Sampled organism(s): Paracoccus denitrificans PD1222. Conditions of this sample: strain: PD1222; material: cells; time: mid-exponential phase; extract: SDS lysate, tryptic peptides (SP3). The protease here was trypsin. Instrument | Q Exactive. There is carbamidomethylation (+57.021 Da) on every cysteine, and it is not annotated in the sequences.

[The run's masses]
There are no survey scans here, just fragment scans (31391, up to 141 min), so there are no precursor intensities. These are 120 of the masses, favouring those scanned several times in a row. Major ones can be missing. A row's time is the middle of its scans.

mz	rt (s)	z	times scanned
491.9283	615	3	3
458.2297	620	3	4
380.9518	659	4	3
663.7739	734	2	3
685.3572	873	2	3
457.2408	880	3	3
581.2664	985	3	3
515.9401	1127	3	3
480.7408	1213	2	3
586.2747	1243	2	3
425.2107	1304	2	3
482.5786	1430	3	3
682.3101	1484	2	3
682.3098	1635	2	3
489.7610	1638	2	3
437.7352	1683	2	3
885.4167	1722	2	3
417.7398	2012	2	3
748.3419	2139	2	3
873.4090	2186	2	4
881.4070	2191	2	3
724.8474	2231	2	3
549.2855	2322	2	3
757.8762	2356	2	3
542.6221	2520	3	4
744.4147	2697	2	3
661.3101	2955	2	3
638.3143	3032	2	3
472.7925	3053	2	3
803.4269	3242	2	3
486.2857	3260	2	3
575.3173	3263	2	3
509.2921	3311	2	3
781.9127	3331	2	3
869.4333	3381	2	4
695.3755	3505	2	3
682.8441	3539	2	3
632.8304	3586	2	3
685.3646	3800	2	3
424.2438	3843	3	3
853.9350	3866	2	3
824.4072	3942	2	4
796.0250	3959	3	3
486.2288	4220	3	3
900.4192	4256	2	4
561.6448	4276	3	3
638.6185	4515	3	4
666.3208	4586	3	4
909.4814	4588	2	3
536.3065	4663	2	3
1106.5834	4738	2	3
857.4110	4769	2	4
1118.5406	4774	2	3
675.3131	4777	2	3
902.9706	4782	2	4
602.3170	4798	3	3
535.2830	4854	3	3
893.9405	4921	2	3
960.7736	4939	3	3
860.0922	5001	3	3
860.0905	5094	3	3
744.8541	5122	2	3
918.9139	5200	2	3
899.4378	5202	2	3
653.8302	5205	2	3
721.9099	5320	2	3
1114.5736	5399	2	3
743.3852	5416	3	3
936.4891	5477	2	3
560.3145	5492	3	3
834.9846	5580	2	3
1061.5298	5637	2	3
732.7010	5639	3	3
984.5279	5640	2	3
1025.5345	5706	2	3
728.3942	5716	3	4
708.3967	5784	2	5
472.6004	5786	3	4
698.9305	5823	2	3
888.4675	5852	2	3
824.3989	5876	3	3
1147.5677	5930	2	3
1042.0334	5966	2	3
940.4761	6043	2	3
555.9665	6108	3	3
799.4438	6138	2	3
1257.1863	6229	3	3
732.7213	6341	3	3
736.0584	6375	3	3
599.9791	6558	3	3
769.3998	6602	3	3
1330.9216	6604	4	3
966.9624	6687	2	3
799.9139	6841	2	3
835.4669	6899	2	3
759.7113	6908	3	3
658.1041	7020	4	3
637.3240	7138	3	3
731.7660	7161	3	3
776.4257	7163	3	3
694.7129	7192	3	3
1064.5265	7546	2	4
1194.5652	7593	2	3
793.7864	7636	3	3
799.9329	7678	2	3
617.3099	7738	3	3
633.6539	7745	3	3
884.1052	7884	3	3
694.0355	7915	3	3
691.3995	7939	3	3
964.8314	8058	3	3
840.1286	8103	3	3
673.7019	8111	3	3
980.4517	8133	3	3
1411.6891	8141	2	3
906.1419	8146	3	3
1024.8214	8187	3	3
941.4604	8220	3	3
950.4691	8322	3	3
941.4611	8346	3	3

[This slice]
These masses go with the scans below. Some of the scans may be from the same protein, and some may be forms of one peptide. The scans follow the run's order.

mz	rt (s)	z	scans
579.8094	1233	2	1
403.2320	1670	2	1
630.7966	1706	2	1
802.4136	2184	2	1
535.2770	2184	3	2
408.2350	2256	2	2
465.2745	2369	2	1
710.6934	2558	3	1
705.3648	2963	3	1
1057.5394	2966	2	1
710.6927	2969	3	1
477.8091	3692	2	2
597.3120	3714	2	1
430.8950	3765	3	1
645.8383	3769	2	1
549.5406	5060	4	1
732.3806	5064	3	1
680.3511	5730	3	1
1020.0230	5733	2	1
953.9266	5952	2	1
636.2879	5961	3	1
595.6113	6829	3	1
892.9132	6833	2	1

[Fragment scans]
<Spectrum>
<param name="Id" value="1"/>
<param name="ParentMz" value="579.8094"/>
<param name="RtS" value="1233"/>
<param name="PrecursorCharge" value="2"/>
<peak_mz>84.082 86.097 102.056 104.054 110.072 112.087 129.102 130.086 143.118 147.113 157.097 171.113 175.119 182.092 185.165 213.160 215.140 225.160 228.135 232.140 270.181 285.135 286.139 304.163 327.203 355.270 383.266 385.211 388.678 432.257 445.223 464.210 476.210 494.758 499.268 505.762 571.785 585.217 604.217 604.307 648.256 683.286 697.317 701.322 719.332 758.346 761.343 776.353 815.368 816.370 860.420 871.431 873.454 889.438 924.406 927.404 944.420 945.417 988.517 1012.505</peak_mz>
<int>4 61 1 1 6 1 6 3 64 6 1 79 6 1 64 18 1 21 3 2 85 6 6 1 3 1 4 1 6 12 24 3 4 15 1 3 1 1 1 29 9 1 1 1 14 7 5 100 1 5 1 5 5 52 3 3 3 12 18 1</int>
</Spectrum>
Peptide candidates: {"GIVIGDGDREK": "99%"}
Source protein: Uncharacterized protein (Pden_0255, A1AYM5)
Annotated peaks:
84.082  Imm-K-NH3
86.097  Imm-L/I
102.056  Imm-E
112.087  Imm-R-NH3
129.102  y1-H2O
130.086  y1-NH3
143.118  a2
147.113  y1
171.113  b2
185.165  internal IV-CO
213.160  internal IV
270.181  b3
286.139  internal IGD
355.270  a4
383.266  b4
385.211  internal VIGD
388.678  y7²⁺
432.257  y3
445.223  y8²⁺
494.758  y9²⁺
604.307  y5
701.322  y6-H2O
719.332  y6
758.346  y7-H2O
776.353  y7
871.431  y8-H2O
889.438  y8
1012.505  b10

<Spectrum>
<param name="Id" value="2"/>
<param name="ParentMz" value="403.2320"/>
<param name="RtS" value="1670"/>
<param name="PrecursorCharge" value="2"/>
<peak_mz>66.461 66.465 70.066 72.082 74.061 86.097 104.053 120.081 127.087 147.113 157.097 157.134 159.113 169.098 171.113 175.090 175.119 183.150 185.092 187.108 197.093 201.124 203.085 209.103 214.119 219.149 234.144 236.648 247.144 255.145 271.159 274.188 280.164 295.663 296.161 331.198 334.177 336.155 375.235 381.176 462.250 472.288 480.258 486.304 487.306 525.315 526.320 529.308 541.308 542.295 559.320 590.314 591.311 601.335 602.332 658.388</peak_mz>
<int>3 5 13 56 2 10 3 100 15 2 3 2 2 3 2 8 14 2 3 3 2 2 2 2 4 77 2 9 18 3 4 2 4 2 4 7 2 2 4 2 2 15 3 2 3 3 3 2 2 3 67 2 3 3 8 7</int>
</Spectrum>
Peptide candidates: {"FVSPTVR": "99%"}
Source protein: Phosphopantetheine adenylyltransferase (coaD, A1BAJ6)
Annotated peaks:
70.066  Imm-P
72.082  Imm-V
74.061  Imm-T
120.081  Imm-F
157.097  internal SP-CO
159.113  internal VS-CO
169.098  internal VS-H2O
175.119  y1
185.092  internal SP
187.108  internal VS
201.124  internal TV
219.149  a2
236.648  y4²⁺
247.144  b2
271.159  y5-H2O²⁺
274.188  y2
280.164  y5²⁺
334.177  b3
375.235  y3
472.288  y4
541.308  y5-H2O
542.295  y5-NH3
559.320  y5
658.388  y6

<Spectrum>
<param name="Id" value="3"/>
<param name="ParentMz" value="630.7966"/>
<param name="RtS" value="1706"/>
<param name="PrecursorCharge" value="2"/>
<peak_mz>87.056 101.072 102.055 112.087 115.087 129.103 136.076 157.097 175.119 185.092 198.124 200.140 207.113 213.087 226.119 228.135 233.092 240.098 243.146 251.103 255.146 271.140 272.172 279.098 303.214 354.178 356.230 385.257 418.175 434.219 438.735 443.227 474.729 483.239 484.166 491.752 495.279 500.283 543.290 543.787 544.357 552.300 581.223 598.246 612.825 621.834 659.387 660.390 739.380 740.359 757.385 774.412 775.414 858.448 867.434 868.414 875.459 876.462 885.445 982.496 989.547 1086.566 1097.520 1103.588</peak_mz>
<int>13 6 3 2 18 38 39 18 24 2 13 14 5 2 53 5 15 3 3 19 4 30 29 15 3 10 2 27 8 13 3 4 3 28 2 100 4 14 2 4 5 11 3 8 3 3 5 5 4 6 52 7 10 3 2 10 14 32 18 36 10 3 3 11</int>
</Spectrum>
Peptide candidates: {"YDPQQEDLPR": "99%"}
Source protein: Uncharacterized protein (Pden_0255, A1AYM5)
Annotated peaks:
101.072  Imm-Q
102.055  Imm-E
112.087  Imm-R-NH3
136.076  Imm-Y
175.119  y1
185.092  internal DP-CO
198.124  internal PQ-CO
213.087  internal DP
226.119  internal PQ
251.103  a2
255.146  y2-NH3
272.172  y2
279.098  b2
354.178  internal PQQ
385.257  y3
434.219  y7-H2O²⁺
443.227  y7²⁺
483.239  y8-NH3²⁺
491.752  y8²⁺
500.283  y4
598.246  internal PQQED
739.380  y6-H2O
740.359  y6-NH3
757.385  y6
867.434  y7-H2O
868.414  y7-NH3
885.445  y7
982.496  y8
1097.520  y9
Apparently also in the isolation window: GVNLTDDQLKR (2+), giving b2 157.097, b3 271.140, y2 303.214, y4 544.357, y5 659.387, y6 774.412, y7 875.459

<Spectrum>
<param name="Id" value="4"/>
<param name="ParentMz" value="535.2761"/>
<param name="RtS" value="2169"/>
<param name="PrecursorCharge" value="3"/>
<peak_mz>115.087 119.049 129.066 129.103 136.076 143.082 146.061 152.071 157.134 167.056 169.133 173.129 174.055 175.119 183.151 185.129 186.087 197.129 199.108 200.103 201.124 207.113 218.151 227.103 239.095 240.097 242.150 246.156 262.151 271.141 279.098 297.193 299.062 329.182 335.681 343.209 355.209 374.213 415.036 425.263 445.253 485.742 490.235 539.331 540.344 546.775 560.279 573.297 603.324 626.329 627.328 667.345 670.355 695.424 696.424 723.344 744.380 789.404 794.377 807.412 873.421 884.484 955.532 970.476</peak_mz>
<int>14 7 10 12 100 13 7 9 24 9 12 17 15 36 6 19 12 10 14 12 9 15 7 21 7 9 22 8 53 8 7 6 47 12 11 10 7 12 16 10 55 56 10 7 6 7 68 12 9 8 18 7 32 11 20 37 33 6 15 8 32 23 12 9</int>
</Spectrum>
Peptide candidates: {"AAQQLLGDHPPVDSR": "99%"}
Source protein: Uncharacterized protein (Pden_0255, A1AYM5)
Annotated peaks:
115.087  a2
143.082  b2
175.119  y1
262.151  y2
271.141  b3
335.681  y6²⁺
490.235  y9²⁺
546.775  y10²⁺
573.297  y5
603.324  y11²⁺
667.345  y12²⁺
670.355  y6
789.404  y7-H2O
807.412  y7
Apparently also in the isolation window: VPEGFDLHR (2+), giving b2 197.129, y3 425.263, y6 744.380, y7 873.421, y8 970.476

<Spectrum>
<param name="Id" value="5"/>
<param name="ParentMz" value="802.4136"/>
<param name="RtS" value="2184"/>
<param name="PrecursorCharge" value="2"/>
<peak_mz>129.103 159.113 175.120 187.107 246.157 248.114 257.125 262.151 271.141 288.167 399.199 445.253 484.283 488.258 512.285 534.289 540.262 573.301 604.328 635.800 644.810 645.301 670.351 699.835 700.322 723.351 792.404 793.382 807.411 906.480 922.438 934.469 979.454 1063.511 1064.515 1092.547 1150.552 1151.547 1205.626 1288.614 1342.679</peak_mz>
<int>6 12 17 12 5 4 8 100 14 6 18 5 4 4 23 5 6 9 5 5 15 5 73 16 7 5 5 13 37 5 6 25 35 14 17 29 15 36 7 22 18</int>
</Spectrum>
Same neutral mass as scan 4, at another charge and at about the same time. Shared peaks include that scan's b3, y1, y2, y5, y6 and y7.
Peptide candidates: {"AAQQLLGDHPPVDSR": "99%"}
Source protein: Uncharacterized protein (Pden_0255, A1AYM5)
Annotated peaks:
175.120  y1
257.125  internal QQ
262.151  y2
271.141  b3
399.199  b4
512.285  b5
573.301  y5
670.351  y6
807.411  y7
906.480  a9
922.438  y8
934.469  b9
979.454  y9
1092.547  y10
1205.626  y11
1342.679  b13

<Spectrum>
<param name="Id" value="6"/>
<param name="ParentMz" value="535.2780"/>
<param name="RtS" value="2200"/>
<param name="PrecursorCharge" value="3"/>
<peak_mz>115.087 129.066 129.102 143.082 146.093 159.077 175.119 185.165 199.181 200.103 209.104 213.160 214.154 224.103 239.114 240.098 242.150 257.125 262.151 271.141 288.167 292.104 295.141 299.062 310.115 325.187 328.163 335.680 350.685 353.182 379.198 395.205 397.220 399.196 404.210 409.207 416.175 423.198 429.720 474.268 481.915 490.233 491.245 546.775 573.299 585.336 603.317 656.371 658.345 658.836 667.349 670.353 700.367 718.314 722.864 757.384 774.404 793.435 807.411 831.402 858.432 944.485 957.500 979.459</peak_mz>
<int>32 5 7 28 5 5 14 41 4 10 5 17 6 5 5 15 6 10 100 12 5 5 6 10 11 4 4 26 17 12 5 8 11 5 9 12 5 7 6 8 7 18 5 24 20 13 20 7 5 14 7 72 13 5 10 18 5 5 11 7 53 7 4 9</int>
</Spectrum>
The same neutral mass as scan 5, in a different charge state and at about the same time. Shared peaks include scan 5's b3, b4, y1, y2, y5, y6, y7 and y9.
Peptide candidates: {"AAQQLLGDHPPVDSR": "99%"}
Source protein: Uncharacterized protein (Pden_0255, A1AYM5)
Annotated peaks:
115.087  a2
143.082  b2
175.119  y1
200.103  internal AQ
214.154  internal QL-CO
242.150  internal QL
257.125  internal QQ
262.151  y2
271.141  b3
310.115  internal GDH
328.163  internal AQQ
335.680  y6²⁺
395.205  y7-H2O²⁺
399.196  b4
404.210  y7²⁺
409.207  internal PPVD
423.198  internal LGDH
490.233  y9²⁺
546.775  y10²⁺
573.299  y5
603.317  y11²⁺
658.345  y12-H2O²⁺
658.836  y12-NH3²⁺
667.349  y12²⁺
670.353  y6
722.864  y13-NH3²⁺
807.411  y7
979.459  y9
Apparently also in the isolation window: LVTGPEGLER (2+), giving b2 213.160, y4 474.268, y6 700.367, y7 757.384, y8 858.432, y9 957.500

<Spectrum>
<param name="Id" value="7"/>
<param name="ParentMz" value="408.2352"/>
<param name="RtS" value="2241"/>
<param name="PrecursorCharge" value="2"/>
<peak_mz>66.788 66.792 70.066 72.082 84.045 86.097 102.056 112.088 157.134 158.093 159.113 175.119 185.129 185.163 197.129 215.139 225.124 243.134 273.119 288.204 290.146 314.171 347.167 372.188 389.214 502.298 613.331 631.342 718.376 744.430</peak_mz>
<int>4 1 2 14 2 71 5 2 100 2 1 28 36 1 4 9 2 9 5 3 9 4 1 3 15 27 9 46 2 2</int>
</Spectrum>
Peptide candidates: {"ALELVDR": "99%"}
Source protein: Phosphopantetheine adenylyltransferase (coaD, A1BAJ6)
Annotated peaks:
72.082  Imm-V
84.045  Imm-E-H2O
86.097  Imm-L/I
102.056  Imm-E
112.088  Imm-R-NH3
157.134  a2
158.093  y1-NH3
175.119  y1
185.129  b2
215.139  internal LE-CO
225.124  internal LE-H2O
243.134  internal LE
273.119  y2-NH3
290.146  y2
314.171  b3
372.188  y3-NH3
389.214  y3
502.298  y4
613.331  y5-H2O
631.342  y5
744.430  y6

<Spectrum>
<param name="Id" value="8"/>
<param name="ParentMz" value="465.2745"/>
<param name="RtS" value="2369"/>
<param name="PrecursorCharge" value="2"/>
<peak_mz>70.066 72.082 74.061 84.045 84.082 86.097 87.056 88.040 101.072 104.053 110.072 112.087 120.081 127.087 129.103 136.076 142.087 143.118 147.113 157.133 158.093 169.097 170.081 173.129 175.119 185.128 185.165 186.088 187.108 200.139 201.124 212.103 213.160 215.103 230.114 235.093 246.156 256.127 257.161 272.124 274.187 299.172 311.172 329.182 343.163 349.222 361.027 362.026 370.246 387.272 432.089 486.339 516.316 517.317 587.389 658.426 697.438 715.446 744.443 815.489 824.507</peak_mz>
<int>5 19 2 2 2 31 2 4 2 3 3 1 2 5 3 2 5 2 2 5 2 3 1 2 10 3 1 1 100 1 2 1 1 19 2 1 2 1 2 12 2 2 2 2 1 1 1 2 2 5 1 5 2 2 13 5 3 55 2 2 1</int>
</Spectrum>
Peptide candidates: {"DVGATVIVR": "99%"}
Source protein: Phosphopantetheine adenylyltransferase (coaD, A1BAJ6)
Annotated peaks:
72.082  Imm-V
74.061  Imm-T
86.097  Imm-L/I
88.040  a1
112.087  Imm-R-NH3
158.093  y1-NH3
173.129  internal TV-CO
175.119  y1
185.165  internal VI-CO
187.108  a2
201.124  internal TV
212.103  internal GAT-H2O
213.160  internal VI
215.103  b2
230.114  internal GAT
257.161  y2-NH3
272.124  b3
274.187  y2
329.182  internal VGAT
343.163  b4
349.222  y7-H2O²⁺
370.246  y3-NH3
387.272  y3
486.339  y4
587.389  y5
658.426  y6
697.438  y7-H2O
715.446  y7

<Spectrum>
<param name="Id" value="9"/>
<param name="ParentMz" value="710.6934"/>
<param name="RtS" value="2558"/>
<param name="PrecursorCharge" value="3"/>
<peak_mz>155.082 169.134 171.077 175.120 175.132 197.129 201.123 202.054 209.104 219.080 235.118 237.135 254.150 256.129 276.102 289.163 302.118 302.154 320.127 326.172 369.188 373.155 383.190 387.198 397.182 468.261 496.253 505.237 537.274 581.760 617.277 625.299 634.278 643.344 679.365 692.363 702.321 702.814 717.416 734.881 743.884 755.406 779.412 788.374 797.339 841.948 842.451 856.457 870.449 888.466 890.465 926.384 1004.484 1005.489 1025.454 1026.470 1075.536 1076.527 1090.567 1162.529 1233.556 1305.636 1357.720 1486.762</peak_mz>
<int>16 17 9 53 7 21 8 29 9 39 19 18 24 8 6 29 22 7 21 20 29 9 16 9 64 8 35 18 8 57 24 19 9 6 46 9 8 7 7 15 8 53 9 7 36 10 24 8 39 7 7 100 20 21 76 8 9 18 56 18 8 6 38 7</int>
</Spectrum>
Peptide candidates: {"AM[Oxidation]TAGPVEPVAPHTPATVPDR": "99%"}
Source protein: Uncharacterized protein (Pden_0255, A1AYM5)
Annotated peaks:
155.082  b2-CH4SO
175.120  y1
219.080  b2
254.150  internal GPV
256.129  b3-CH4SO
302.118  b3-H2O
320.127  b3
326.172  internal PVE
369.188  y3-H2O
373.155  b4-H2O
383.190  internal GPVE
387.198  y3
468.261  y4-H2O
537.274  y10-NH3²⁺
679.365  y13²⁺
734.881  y14-H2O²⁺
743.884  y14²⁺
755.406  y7
841.948  y16²⁺
856.457  y8
870.449  y17²⁺
1090.567  y10
1357.720  y13
1486.762  y14

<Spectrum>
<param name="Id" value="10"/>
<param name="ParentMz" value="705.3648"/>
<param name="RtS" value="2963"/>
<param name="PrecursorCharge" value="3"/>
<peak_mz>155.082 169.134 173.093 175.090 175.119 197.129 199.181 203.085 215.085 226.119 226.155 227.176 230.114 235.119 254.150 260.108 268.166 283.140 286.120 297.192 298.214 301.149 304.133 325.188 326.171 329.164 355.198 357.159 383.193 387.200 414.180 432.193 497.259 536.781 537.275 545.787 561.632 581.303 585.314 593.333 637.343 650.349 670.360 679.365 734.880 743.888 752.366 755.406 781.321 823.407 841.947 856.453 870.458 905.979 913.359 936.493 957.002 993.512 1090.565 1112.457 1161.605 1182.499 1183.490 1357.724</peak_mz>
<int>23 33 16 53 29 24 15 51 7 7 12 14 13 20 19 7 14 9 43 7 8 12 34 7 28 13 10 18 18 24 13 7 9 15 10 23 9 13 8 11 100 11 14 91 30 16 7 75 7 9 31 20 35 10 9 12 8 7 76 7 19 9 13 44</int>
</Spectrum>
Against scan 9, this peptide measures about 15.99 Da lighter. The peaks in common include that scan's y7, y8, y10, y13, y13²⁺, y14²⁺, y16²⁺ and y17²⁺. Moved by the same mass: that scan's b3 to 304.133.
Peptide candidates: {"AMTAGPVEPVAPHTPATVPDR": "99%"}
Source protein: Uncharacterized protein (Pden_0255, A1AYM5)
Annotated peaks:
155.082  internal GP
169.134  internal PV-CO
173.093  internal TA
175.090  a2
175.119  y1
197.129  internal PV
203.085  b2
226.119  internal AGP
230.114  internal TAG
235.119  internal PH
254.150  internal GPV
268.166  internal PVA
286.120  b3-H2O
304.133  b3
325.188  internal AGPV
326.171  internal PVE
357.159  b4-H2O
383.193  internal GPVE
387.200  y3
414.180  b5-H2O
432.193  b5
497.259  y9²⁺
536.781  y10-H2O²⁺
537.275  y10-NH3²⁺
545.787  y10²⁺
581.303  y11²⁺
593.333  internal PVEPVA
670.360  y13-H2O²⁺
679.365  y13²⁺
734.880  y14-H2O²⁺
743.888  y14²⁺
755.406  y7
841.947  y16²⁺
856.453  y8
870.458  y17²⁺
905.979  y18²⁺
993.512  y9
1090.565  y10
1161.605  y11
1357.724  y13

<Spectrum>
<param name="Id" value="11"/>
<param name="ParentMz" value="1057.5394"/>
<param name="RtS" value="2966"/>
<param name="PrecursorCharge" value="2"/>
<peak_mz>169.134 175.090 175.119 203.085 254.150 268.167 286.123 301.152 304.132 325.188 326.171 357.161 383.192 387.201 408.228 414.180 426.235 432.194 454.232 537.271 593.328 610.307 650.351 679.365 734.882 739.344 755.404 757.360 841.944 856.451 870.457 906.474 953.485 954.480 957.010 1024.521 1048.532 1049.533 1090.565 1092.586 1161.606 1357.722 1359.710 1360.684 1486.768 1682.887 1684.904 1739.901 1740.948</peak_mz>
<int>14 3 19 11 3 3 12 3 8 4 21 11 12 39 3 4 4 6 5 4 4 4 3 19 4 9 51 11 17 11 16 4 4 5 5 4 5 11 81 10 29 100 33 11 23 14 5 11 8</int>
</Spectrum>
The same neutral mass as scan 10, in a different charge state and at about the same time. Recurring here: scan 10's y7, y8, y10, y11, y13, y13²⁺, y16²⁺ and y17²⁺.
Peptide candidates: {"AMTAGPVEPVAPHTPATVPDR": "99%"}
Source protein: Uncharacterized protein (Pden_0255, A1AYM5)
Annotated peaks:
175.090  a2
175.119  y1
203.085  b2
254.150  internal GPV
268.167  internal PVA
286.123  b3-H2O
304.132  b3
325.188  internal AGPV
326.171  internal PVE
357.161  b4-H2O
383.192  internal GPVE
387.201  y3
414.180  b5-H2O
432.194  b5
537.271  y10-NH3²⁺
593.328  internal PVEPVA
610.307  b7-H2O
679.365  y13²⁺
734.882  y14-H2O²⁺
739.344  b8-H2O
755.404  y7
757.360  b8
841.944  y16²⁺
856.451  y8
870.457  y17²⁺
953.485  b10
1024.521  b11
1048.532  precursor-H2O²⁺
1090.565  y10
1161.606  y11
1357.722  y13
1486.768  y14
1682.887  y16
1739.901  y17

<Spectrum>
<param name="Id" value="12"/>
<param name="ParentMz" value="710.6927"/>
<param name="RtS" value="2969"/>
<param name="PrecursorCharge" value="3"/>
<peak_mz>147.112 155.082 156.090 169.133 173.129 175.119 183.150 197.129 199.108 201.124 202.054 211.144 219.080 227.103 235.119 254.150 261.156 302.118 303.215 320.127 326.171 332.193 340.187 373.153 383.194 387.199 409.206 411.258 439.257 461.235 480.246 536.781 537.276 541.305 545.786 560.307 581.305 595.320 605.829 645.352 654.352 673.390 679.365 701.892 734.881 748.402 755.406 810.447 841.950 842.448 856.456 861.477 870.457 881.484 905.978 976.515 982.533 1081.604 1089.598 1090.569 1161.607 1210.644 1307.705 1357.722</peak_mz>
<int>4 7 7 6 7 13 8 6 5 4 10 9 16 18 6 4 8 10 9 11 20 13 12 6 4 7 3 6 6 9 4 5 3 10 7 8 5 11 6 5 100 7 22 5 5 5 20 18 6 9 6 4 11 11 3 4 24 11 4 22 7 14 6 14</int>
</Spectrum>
The same precursor as scan 9, but 7 min later. Shared peaks include scan 9's y3, y7, y8, y10, y13, y13²⁺, y16²⁺ and y17²⁺.
Peptide candidates: {"AM[Oxidation]TAGPVEPVAPHTPATVPDR": "99%"}
Source protein: Uncharacterized protein (Pden_0255, A1AYM5)
Annotated peaks:
155.082  b2-CH4SO
175.119  y1
219.080  b2
254.150  internal GPV
302.118  b3-H2O
320.127  b3
326.171  internal PVE
373.153  b4-H2O
383.194  internal GPVE
387.199  y3
536.781  y10-H2O²⁺
537.276  y10-NH3²⁺
545.786  y10²⁺
581.305  y11²⁺
679.365  y13²⁺
734.881  y14-H2O²⁺
755.406  y7
841.950  y16²⁺
842.448  y16²⁺ isotope
856.456  y8
870.457  y17²⁺
905.978  y18²⁺
976.515  b11-CH4SO
1090.569  y10
1161.607  y11
1357.722  y13
Apparently also in the isolation window: IPEVTAHLVEAGGK (2+), giving y1 147.112, b2 211.144, y3 261.156, y4 332.193, b3 340.187, b4 439.257, y5 461.235, y6 560.307, y7 673.390, b7 748.402, y8 810.447, y9 881.484, y10 982.533, y11 1081.604, b10 1089.598, y12 1210.644, y13 1307.705

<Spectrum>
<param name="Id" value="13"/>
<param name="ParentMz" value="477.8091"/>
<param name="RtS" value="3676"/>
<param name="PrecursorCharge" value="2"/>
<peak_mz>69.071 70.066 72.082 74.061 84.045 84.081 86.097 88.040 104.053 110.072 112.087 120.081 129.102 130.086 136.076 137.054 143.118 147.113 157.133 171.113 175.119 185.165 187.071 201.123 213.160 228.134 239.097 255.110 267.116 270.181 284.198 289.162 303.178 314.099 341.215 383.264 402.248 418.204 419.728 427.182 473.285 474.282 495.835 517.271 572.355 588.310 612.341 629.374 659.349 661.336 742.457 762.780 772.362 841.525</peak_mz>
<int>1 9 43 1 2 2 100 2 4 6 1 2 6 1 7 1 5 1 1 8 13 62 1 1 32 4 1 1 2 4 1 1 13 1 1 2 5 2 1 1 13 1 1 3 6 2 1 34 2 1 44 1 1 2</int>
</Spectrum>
Peptide candidates: {"LVIGVAINR": "99%"}
Source protein: Phosphopantetheine adenylyltransferase (coaD, A1BAJ6)
Annotated peaks:
72.082  Imm-V
86.097  Imm-L/I
112.087  Imm-R-NH3
143.118  internal IG-CO
171.113  internal IG
175.119  y1
185.165  a2
213.160  b2
228.134  internal IN
270.181  internal VIG
284.198  internal VAI
289.162  y2
383.264  b4
402.248  y3
473.285  y4
572.355  y5
612.341  y6-NH3
629.374  y6
742.457  y7
841.525  y8

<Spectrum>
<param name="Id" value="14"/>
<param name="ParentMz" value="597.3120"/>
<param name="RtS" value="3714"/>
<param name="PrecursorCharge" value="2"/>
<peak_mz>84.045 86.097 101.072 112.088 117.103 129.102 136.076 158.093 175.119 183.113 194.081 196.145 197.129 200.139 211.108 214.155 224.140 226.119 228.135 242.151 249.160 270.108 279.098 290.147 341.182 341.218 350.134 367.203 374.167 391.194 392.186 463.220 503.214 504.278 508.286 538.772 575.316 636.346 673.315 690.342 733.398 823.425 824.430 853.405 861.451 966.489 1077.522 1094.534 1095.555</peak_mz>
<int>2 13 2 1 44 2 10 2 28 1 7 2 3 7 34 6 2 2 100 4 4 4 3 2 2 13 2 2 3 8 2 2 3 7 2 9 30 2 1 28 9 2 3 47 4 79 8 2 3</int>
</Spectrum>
Peptide candidates: {"VQLYDALTDR": "99%"}
Source protein: Uncharacterized protein (Pden_0255, A1AYM5)
Annotated peaks:
84.045  Imm-Q-NH3
86.097  Imm-L/I
101.072  Imm-Q
112.088  Imm-R-NH3
136.076  Imm-Y
158.093  y1-NH3
175.119  y1
200.139  a2
211.108  b2-NH3
214.155  internal QL-CO
228.135  b2
242.151  internal QL
279.098  internal YD
290.147  y2
341.218  b3
350.134  internal YDA
374.167  y3-NH3
391.194  y3
463.220  internal LYDA
504.278  b4
538.772  y9-H2O²⁺
575.316  y5
673.315  b6-NH3
690.342  b6
853.405  y7
966.489  y8
1077.522  y9-NH3

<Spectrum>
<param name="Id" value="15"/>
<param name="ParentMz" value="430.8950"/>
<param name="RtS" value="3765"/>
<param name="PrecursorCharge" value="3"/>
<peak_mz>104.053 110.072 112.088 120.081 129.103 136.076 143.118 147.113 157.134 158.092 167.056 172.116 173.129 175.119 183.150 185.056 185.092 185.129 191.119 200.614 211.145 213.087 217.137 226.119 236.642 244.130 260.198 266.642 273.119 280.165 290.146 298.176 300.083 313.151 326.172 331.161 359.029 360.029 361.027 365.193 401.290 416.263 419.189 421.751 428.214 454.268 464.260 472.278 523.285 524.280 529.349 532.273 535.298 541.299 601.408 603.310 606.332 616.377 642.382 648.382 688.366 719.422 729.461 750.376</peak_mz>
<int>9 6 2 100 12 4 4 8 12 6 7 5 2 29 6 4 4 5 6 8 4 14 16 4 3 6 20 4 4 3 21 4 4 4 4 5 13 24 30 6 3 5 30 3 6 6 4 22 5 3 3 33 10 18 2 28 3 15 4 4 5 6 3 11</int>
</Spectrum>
Peptide candidates: {"DKSPLFALEDR": "99%"}
Source protein: Phosphopantetheine adenylyltransferase (coaD, A1BAJ6)
Annotated peaks:
112.088  Imm-R-NH3
120.081  Imm-F
157.134  internal AL-CO
158.092  y1-NH3
175.119  y1
183.150  internal PL-CO
185.092  internal SP
185.129  internal AL
211.145  internal PL
226.119  b2-H2O
244.130  b2
266.642  y4²⁺
273.119  y2-NH3
280.165  internal SPL-H2O
290.146  y2
298.176  internal SPL
313.151  b3-H2O
331.161  b3
419.189  y3
428.214  b4
523.285  b5-H2O
524.280  y9²⁺
532.273  y4
541.299  b5
603.310  y5
688.366  b6
750.376  y6
Apparently also in the isolation window: MLSLGLAR (2+), giving y4 416.263, y5 529.349, y6 616.377, y7 729.461

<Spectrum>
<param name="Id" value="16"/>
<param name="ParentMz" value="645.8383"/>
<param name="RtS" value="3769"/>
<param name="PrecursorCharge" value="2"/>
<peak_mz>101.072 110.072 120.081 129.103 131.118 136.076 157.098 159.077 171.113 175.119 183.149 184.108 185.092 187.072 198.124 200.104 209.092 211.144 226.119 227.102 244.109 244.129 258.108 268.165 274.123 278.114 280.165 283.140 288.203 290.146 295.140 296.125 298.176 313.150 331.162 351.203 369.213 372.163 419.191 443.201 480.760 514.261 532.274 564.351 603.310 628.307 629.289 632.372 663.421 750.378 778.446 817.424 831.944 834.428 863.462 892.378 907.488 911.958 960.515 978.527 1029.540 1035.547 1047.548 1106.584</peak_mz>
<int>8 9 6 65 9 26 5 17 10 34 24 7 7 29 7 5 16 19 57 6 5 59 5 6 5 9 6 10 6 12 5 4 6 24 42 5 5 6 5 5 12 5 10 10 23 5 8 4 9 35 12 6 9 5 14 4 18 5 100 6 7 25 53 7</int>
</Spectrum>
Same neutral mass as scan 15, in a different charge state and at about the same time. Shared peaks include that scan's b2, b3, y1, y2, y3, y4, y5 and y6.
Peptide candidates: {"DKSPLFALEDR": "99%"}
Source protein: Phosphopantetheine adenylyltransferase (coaD, A1BAJ6)
Annotated peaks:
120.081  Imm-F
157.098  internal SP-CO
175.119  y1
183.149  internal PL-CO
185.092  internal SP
211.144  internal PL
226.119  b2-H2O
227.102  b2-NH3
244.129  b2
280.165  internal SPL-H2O
290.146  y2
298.176  internal SPL
313.150  b3-H2O
331.162  b3
419.191  y3
480.760  y8²⁺
514.261  y4-H2O
532.274  y4
603.310  y5
750.378  y6
863.462  y7
960.515  y8
1029.540  y9-H2O
1047.548  y9
Apparently also in the isolation window: DAAGAEDVYILR (2+), giving b2 187.072, b3 258.108, y2 288.203, y4 564.351, y5 663.421, y6 778.446, y7 907.488, y8 978.527, y9 1035.547, y10 1106.584

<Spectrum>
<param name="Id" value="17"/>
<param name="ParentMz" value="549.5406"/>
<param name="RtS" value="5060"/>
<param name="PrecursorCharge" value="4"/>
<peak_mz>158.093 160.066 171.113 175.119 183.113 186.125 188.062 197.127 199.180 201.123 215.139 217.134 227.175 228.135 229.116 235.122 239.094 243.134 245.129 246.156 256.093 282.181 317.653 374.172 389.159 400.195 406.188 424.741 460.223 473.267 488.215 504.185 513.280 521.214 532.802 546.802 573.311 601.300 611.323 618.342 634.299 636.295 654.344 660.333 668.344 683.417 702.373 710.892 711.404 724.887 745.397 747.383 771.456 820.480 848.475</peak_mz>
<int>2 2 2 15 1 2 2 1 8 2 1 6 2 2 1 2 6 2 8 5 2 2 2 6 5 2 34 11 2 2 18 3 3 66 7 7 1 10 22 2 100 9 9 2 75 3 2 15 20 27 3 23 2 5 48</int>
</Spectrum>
Peptide candidates: {"RGGEIVVHPFENLLIDCAR": "99%"}
Source protein: Phosphopantetheine adenylyltransferase (coaD, A1BAJ6)
Annotated peaks:
158.093  y1-NH3
175.119  y1
199.180  internal LL-CO
215.139  internal EI-CO
217.134  internal PF-CO
227.175  internal LL
228.135  internal NL
243.134  internal EI
245.129  internal PF
246.156  y2
317.653  y5²⁺
374.172  internal PFE
389.159  y3-NH3
400.195  b4
406.188  y3
424.741  b8²⁺
473.267  b9²⁺
488.215  internal PFEN
504.185  y4-NH3
513.280  b5
521.214  y4
546.802  b10²⁺
601.300  internal PFENL
611.323  b11²⁺
634.299  y5
668.344  b12²⁺
724.887  b13²⁺
747.383  y6
820.480  a8
848.475  b8

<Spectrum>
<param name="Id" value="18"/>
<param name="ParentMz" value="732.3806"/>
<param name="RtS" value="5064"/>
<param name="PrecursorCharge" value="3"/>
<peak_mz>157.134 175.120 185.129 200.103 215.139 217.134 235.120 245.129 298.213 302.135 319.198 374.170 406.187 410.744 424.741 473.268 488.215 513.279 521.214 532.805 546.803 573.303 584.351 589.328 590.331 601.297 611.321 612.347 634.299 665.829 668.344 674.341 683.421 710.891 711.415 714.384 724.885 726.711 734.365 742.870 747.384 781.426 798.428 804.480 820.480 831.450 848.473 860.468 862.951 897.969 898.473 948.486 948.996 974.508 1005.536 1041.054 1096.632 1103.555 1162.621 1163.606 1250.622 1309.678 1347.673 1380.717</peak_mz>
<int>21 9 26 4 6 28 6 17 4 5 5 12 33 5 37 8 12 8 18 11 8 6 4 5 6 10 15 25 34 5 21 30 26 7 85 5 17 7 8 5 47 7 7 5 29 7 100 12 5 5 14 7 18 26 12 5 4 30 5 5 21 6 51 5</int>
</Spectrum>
The same neutral mass as scan 17, at another charge and at about the same time. The peaks in common include scan 17's b11²⁺, b12²⁺, b13²⁺, y1, y3, y4, y5 and y6.
Peptide candidates: {"RGGEIVVHPFENLLIDCAR": "90%"}
Source protein: Phosphopantetheine adenylyltransferase (coaD, A1BAJ6)
Annotated peaks:
175.120  y1
217.134  internal PF-CO
235.120  internal HP
245.129  internal PF
374.170  internal PFE
406.187  y3
424.741  b8²⁺
473.268  b9²⁺
488.215  internal PFEN
513.279  b5
521.214  y4
546.803  b10²⁺
584.351  a6
601.297  internal PFENL
611.321  b11²⁺
612.347  b6
634.299  y5
665.829  y11-NH3²⁺
668.344  b12²⁺
674.341  y11²⁺
683.421  a7
711.415  b7
714.384  internal PFENLL
724.885  b13²⁺
726.711  precursor-NH3³⁺
742.870  y12²⁺
747.384  y6
781.426  b14²⁺
820.480  a8
831.450  b8-NH3
848.473  b8
860.468  y7
898.473  y15²⁺
974.508  y8
1103.555  y9
1250.622  y10
1347.673  y11

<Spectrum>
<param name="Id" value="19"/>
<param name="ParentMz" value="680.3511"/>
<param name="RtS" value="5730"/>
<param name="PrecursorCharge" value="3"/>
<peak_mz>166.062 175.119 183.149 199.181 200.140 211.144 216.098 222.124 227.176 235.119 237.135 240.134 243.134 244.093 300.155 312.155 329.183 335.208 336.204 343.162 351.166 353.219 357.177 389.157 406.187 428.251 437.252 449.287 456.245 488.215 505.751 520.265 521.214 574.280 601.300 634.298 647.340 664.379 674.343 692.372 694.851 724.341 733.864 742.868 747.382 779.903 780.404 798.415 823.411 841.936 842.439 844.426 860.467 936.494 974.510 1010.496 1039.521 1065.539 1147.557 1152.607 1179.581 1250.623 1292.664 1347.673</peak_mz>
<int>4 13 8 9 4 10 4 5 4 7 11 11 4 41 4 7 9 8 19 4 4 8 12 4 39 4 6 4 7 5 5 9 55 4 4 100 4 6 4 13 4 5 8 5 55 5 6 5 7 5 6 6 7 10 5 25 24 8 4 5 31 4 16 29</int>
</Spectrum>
Compared with scan 18, this peptide measures about 156.09 Da lighter. Shared peaks include that scan's y5, y6, y7, y8, y10, y11, y11²⁺ and y12²⁺. Shifted by that mass: that scan's b8 to 692.372 (b7 here).
Peptide candidates: {"GGEIVVHPFENLLIDCAR": "99%"}
Source protein: Phosphopantetheine adenylyltransferase (coaD, A1BAJ6)
Annotated peaks:
175.119  y1
199.181  internal LL-CO
216.098  a3
227.176  internal LL
235.119  internal HP
237.135  internal VH
243.134  internal EI
244.093  b3
300.155  internal GEI
329.183  a4
336.204  internal VVH
357.177  b4
389.157  y3-NH3
406.187  y3
428.251  a5
449.287  internal IVVH
456.245  b5
488.215  internal PFEN
521.214  y4
601.300  internal PFENL
634.298  y5
664.379  a7
674.343  y11²⁺
692.372  b7
733.864  y12-H2O²⁺
742.868  y12²⁺
747.382  y6
841.936  y14²⁺
842.439  y14²⁺ isotope
860.467  y7
936.494  b9
974.510  y8
1065.539  b10
1179.581  b11
1250.623  y10
1292.664  b12
1347.673  y11

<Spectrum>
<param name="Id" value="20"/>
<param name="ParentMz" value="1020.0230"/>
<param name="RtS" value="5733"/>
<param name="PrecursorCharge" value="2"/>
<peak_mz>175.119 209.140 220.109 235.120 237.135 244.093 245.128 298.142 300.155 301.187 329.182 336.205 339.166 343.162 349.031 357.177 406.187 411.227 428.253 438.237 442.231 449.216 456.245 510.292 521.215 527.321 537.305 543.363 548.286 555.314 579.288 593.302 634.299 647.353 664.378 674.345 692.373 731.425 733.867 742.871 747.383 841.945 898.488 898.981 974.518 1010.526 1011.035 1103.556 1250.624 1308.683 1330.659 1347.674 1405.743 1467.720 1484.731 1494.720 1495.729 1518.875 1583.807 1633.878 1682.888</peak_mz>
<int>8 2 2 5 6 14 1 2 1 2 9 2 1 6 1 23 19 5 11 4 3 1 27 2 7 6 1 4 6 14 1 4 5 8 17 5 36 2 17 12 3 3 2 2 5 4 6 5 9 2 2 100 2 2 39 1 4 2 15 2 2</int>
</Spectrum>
The same neutral mass as scan 19, at another charge and at about the same time. Recurring here: scan 19's y5, y6, y8, y10, y11, y11²⁺, y12²⁺ and y14²⁺.
Peptide candidates: {"GGEIVVHPFENLLIDCAR": "99%"}
Source protein: Phosphopantetheine adenylyltransferase (coaD, A1BAJ6)
Annotated peaks:
175.119  y1
209.140  internal VH-CO
235.120  internal HP
237.135  internal VH
244.093  b3
245.128  internal PF
300.155  internal GEI
329.182  a4
336.205  internal VVH
339.166  b4-H2O
357.177  b4
406.187  y3
428.253  a5
438.237  b5-H2O
456.245  b5
521.215  y4
527.321  a6
537.305  b6-H2O
555.314  b6
634.299  y5
664.378  a7
674.345  y11²⁺
692.373  b7
733.867  y12-H2O²⁺
742.871  y12²⁺
747.383  y6
841.945  y14²⁺
898.488  y15²⁺
974.518  y8
1103.556  y9
1250.624  y10
1330.659  y11-NH3
1347.674  y11
1405.743  b13
1467.720  y12-NH3
1484.731  y12
1583.807  y13
1633.878  b15
1682.888  y14

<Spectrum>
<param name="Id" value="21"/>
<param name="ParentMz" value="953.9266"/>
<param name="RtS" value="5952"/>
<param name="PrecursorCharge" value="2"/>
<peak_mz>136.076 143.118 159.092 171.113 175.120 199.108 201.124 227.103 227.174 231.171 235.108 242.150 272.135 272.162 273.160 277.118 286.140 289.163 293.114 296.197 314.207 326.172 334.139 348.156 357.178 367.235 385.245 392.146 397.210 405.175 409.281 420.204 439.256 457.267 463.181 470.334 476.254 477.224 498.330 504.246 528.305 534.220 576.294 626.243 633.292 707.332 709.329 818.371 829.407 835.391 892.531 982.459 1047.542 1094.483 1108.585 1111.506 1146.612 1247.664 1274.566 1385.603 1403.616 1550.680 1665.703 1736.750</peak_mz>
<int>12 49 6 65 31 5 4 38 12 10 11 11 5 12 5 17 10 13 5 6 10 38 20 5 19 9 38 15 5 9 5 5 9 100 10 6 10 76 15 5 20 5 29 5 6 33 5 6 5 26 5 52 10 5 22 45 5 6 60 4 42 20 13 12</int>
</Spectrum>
Peptide candidates: {"AVADFEYEFQMVGMNR": "99%"}
Source protein: Phosphopantetheine adenylyltransferase (coaD, A1BAJ6)
Annotated peaks:
136.076  Imm-Y
143.118  a2
171.113  b2
175.120  y1
242.150  b3
272.135  y2-NH3
277.118  internal FE
286.140  internal VAD
289.163  y2
293.114  internal EY
334.139  internal ADF
357.178  b4
392.146  internal DFE
405.175  internal EFQ
420.204  y3
463.181  internal ADFE
476.254  a5
477.224  y4
504.246  b5
576.294  y5
633.292  b6
707.332  y6
818.371  y7-NH3
835.391  y7
982.459  y8
1094.483  y9-NH3
1111.506  y9
1274.566  y10
1385.603  y11-H2O
1403.616  y11
1550.680  y12
1665.703  y13
1736.750  y14

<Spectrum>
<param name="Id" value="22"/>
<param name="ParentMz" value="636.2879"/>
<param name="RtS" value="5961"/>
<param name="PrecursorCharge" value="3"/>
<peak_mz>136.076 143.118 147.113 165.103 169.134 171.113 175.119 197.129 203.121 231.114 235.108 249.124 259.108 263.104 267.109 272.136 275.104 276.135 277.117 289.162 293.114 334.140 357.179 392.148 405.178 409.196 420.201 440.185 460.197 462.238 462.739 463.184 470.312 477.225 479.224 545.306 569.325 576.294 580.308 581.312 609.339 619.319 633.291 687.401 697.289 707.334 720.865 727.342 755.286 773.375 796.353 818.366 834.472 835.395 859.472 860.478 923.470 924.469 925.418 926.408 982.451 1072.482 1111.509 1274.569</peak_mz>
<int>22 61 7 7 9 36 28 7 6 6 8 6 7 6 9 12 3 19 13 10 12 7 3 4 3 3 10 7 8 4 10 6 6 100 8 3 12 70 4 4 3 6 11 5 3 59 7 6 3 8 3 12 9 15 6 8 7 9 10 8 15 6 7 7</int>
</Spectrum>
Same neutral mass as scan 21, at another charge and at about the same time. Shared peaks include that scan's y2, y3, y4, y5, y6, y7, y9 and y10.
Peptide candidates: {"AVADFEYEFQMVGMNR": "99%"}
Source protein: Phosphopantetheine adenylyltransferase (coaD, A1BAJ6)
Annotated peaks:
136.076  Imm-Y
143.118  a2
171.113  b2
175.119  y1
235.108  internal DF-CO
249.124  internal FE-CO
259.108  internal FE-H2O
263.104  internal DF
272.136  y2-NH3
275.104  internal EY-H2O
276.135  internal FQ
277.117  internal FE
289.162  y2
293.114  internal EY
334.140  internal ADF
357.179  b4
392.148  internal DFE
405.178  internal EFQ
420.201  y3
440.185  internal FEY
460.197  y4-NH3
463.184  internal ADFE
477.225  y4
576.294  y5
633.291  b6
707.334  y6
796.353  b7
818.366  y7-NH3
835.395  y7
1111.509  y9
1274.569  y10
Apparently also in the isolation window: KGTLSLSFFPVM[Oxidation]AGSAFK (3+), giving y1 147.113, y6 580.308, b7 687.401, y7 727.342, b8 834.472, y9 923.470

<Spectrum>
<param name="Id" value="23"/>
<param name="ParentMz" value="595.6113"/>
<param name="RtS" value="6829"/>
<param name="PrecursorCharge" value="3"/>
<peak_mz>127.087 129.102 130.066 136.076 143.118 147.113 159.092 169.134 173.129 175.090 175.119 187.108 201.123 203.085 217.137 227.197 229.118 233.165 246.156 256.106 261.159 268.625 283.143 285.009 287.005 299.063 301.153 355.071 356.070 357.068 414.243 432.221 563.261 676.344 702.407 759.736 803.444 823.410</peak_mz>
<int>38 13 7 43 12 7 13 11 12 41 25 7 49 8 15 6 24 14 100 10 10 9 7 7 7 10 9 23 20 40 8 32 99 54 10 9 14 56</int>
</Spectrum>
Peptide candidates: {"AMDDSIETVFLMADAR": "90%"}
Source protein: Phosphopantetheine adenylyltransferase (coaD, A1BAJ6)
Annotated peaks:
173.129  internal SI-CO
175.090  a2
175.119  y1
201.123  internal SI
203.085  b2
233.165  internal FL-CO
246.156  y2
261.159  internal FL
432.221  y4
563.261  y5
676.344  y6
823.410  y7

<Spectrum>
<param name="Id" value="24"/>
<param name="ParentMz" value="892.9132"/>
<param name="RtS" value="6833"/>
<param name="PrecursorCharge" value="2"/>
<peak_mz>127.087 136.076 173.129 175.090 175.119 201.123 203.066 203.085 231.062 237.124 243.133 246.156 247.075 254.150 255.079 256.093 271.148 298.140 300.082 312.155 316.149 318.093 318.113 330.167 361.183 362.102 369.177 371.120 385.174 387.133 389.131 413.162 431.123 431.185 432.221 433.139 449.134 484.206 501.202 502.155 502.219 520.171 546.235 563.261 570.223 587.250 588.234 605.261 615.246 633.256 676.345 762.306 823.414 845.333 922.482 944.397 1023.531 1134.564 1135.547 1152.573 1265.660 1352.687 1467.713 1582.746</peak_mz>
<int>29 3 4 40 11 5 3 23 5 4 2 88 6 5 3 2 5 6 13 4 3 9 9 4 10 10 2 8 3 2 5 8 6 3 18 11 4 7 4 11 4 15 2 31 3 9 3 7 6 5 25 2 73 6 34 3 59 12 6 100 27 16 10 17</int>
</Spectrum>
Same neutral mass as scan 23, at another charge and at about the same time. The peaks in common include scan 23's b2, y1, y2, y4, y5, y6 and y7.
Peptide candidates: {"AMDDSIETVFLMADAR": "99%"}
Source protein: Phosphopantetheine adenylyltransferase (coaD, A1BAJ6)
Annotated peaks:
173.129  internal SI-CO
175.090  a2
175.119  y1
201.123  internal SI
203.066  internal DS
203.085  b2
231.062  internal DD
243.133  internal IE
246.156  y2
247.075  internal MD
298.140  internal DSI-H2O
300.082  internal DDS-H2O
312.155  internal SIE-H2O
316.149  internal DSI
318.093  internal DDS
318.113  b3
330.167  internal SIE
361.183  y3
362.102  internal MDD
432.221  y4
433.139  b4
449.134  internal MDDS
520.171  b5
546.235  y5-NH3
563.261  y5
605.261  a6
615.246  b6-H2O
633.256  b6
676.345  y6
823.414  y7
845.333  b8-H2O
922.482  y8
944.397  b9-H2O
1023.531  y9
1134.564  y10-H2O
1135.547  y10-NH3
1152.573  y10
1265.660  y11
1352.687  y12
1467.713  y13
1582.746  y14

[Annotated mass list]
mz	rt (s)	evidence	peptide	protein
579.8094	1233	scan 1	GIVIGDGDREK	Uncharacterized protein (A1AYM5)
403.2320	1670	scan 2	FVSPTVR	coaD
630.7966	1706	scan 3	YDPQQEDLPR	Uncharacterized protein (A1AYM5)
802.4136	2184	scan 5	AAQQLLGDHPPVDSR	Uncharacterized protein (A1AYM5)
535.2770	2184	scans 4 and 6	AAQQLLGDHPPVDSR	Uncharacterized protein (A1AYM5)
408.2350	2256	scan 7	ALELVDR	coaD
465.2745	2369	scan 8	DVGATVIVR	coaD
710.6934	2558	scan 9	AM[Oxidation]TAGPVEPVAPHTPATVPDR	Uncharacterized protein (A1AYM5)
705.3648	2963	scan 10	AMTAGPVEPVAPHTPATVPDR	Uncharacterized protein (A1AYM5)
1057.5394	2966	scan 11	AMTAGPVEPVAPHTPATVPDR	Uncharacterized protein (A1AYM5)
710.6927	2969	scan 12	AM[Oxidation]TAGPVEPVAPHTPATVPDR	Uncharacterized protein (A1AYM5)
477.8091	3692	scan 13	LVIGVAINR	coaD
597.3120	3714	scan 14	VQLYDALTDR	Uncharacterized protein (A1AYM5)
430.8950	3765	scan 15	DKSPLFALEDR	coaD
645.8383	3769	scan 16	DKSPLFALEDR	coaD
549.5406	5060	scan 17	RGGEIVVHPFENLLIDCAR	coaD
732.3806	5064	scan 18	RGGEIVVHPFENLLIDCAR	coaD
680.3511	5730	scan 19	GGEIVVHPFENLLIDCAR	coaD
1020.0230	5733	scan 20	GGEIVVHPFENLLIDCAR	coaD
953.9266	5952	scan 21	AVADFEYEFQMVGMNR	coaD
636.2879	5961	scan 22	AVADFEYEFQMVGMNR	coaD
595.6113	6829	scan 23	AMDDSIETVFLMADAR	coaD
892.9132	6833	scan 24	AMDDSIETVFLMADAR	coaD

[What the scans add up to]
- Scans 1, 3, 4, 5, 6, 9, 10, 11, 12 and 14: 5 peptides of Uncharacterized protein (Pden_0255, A1AYM5). These scans cover residues 35-70, 101-121 and 160-169 of its 185 residues.
- Scans 2, 7, 8, 13, 15, 16, 17, 18, 19, 20, 21, 22, 23 and 24: 9 peptides of Phosphopantetheine adenylyltransferase (coaD, A1BAJ6). These scans cover residues 24-50, 65-92, 96-127 and 149-155 of its 164 residues.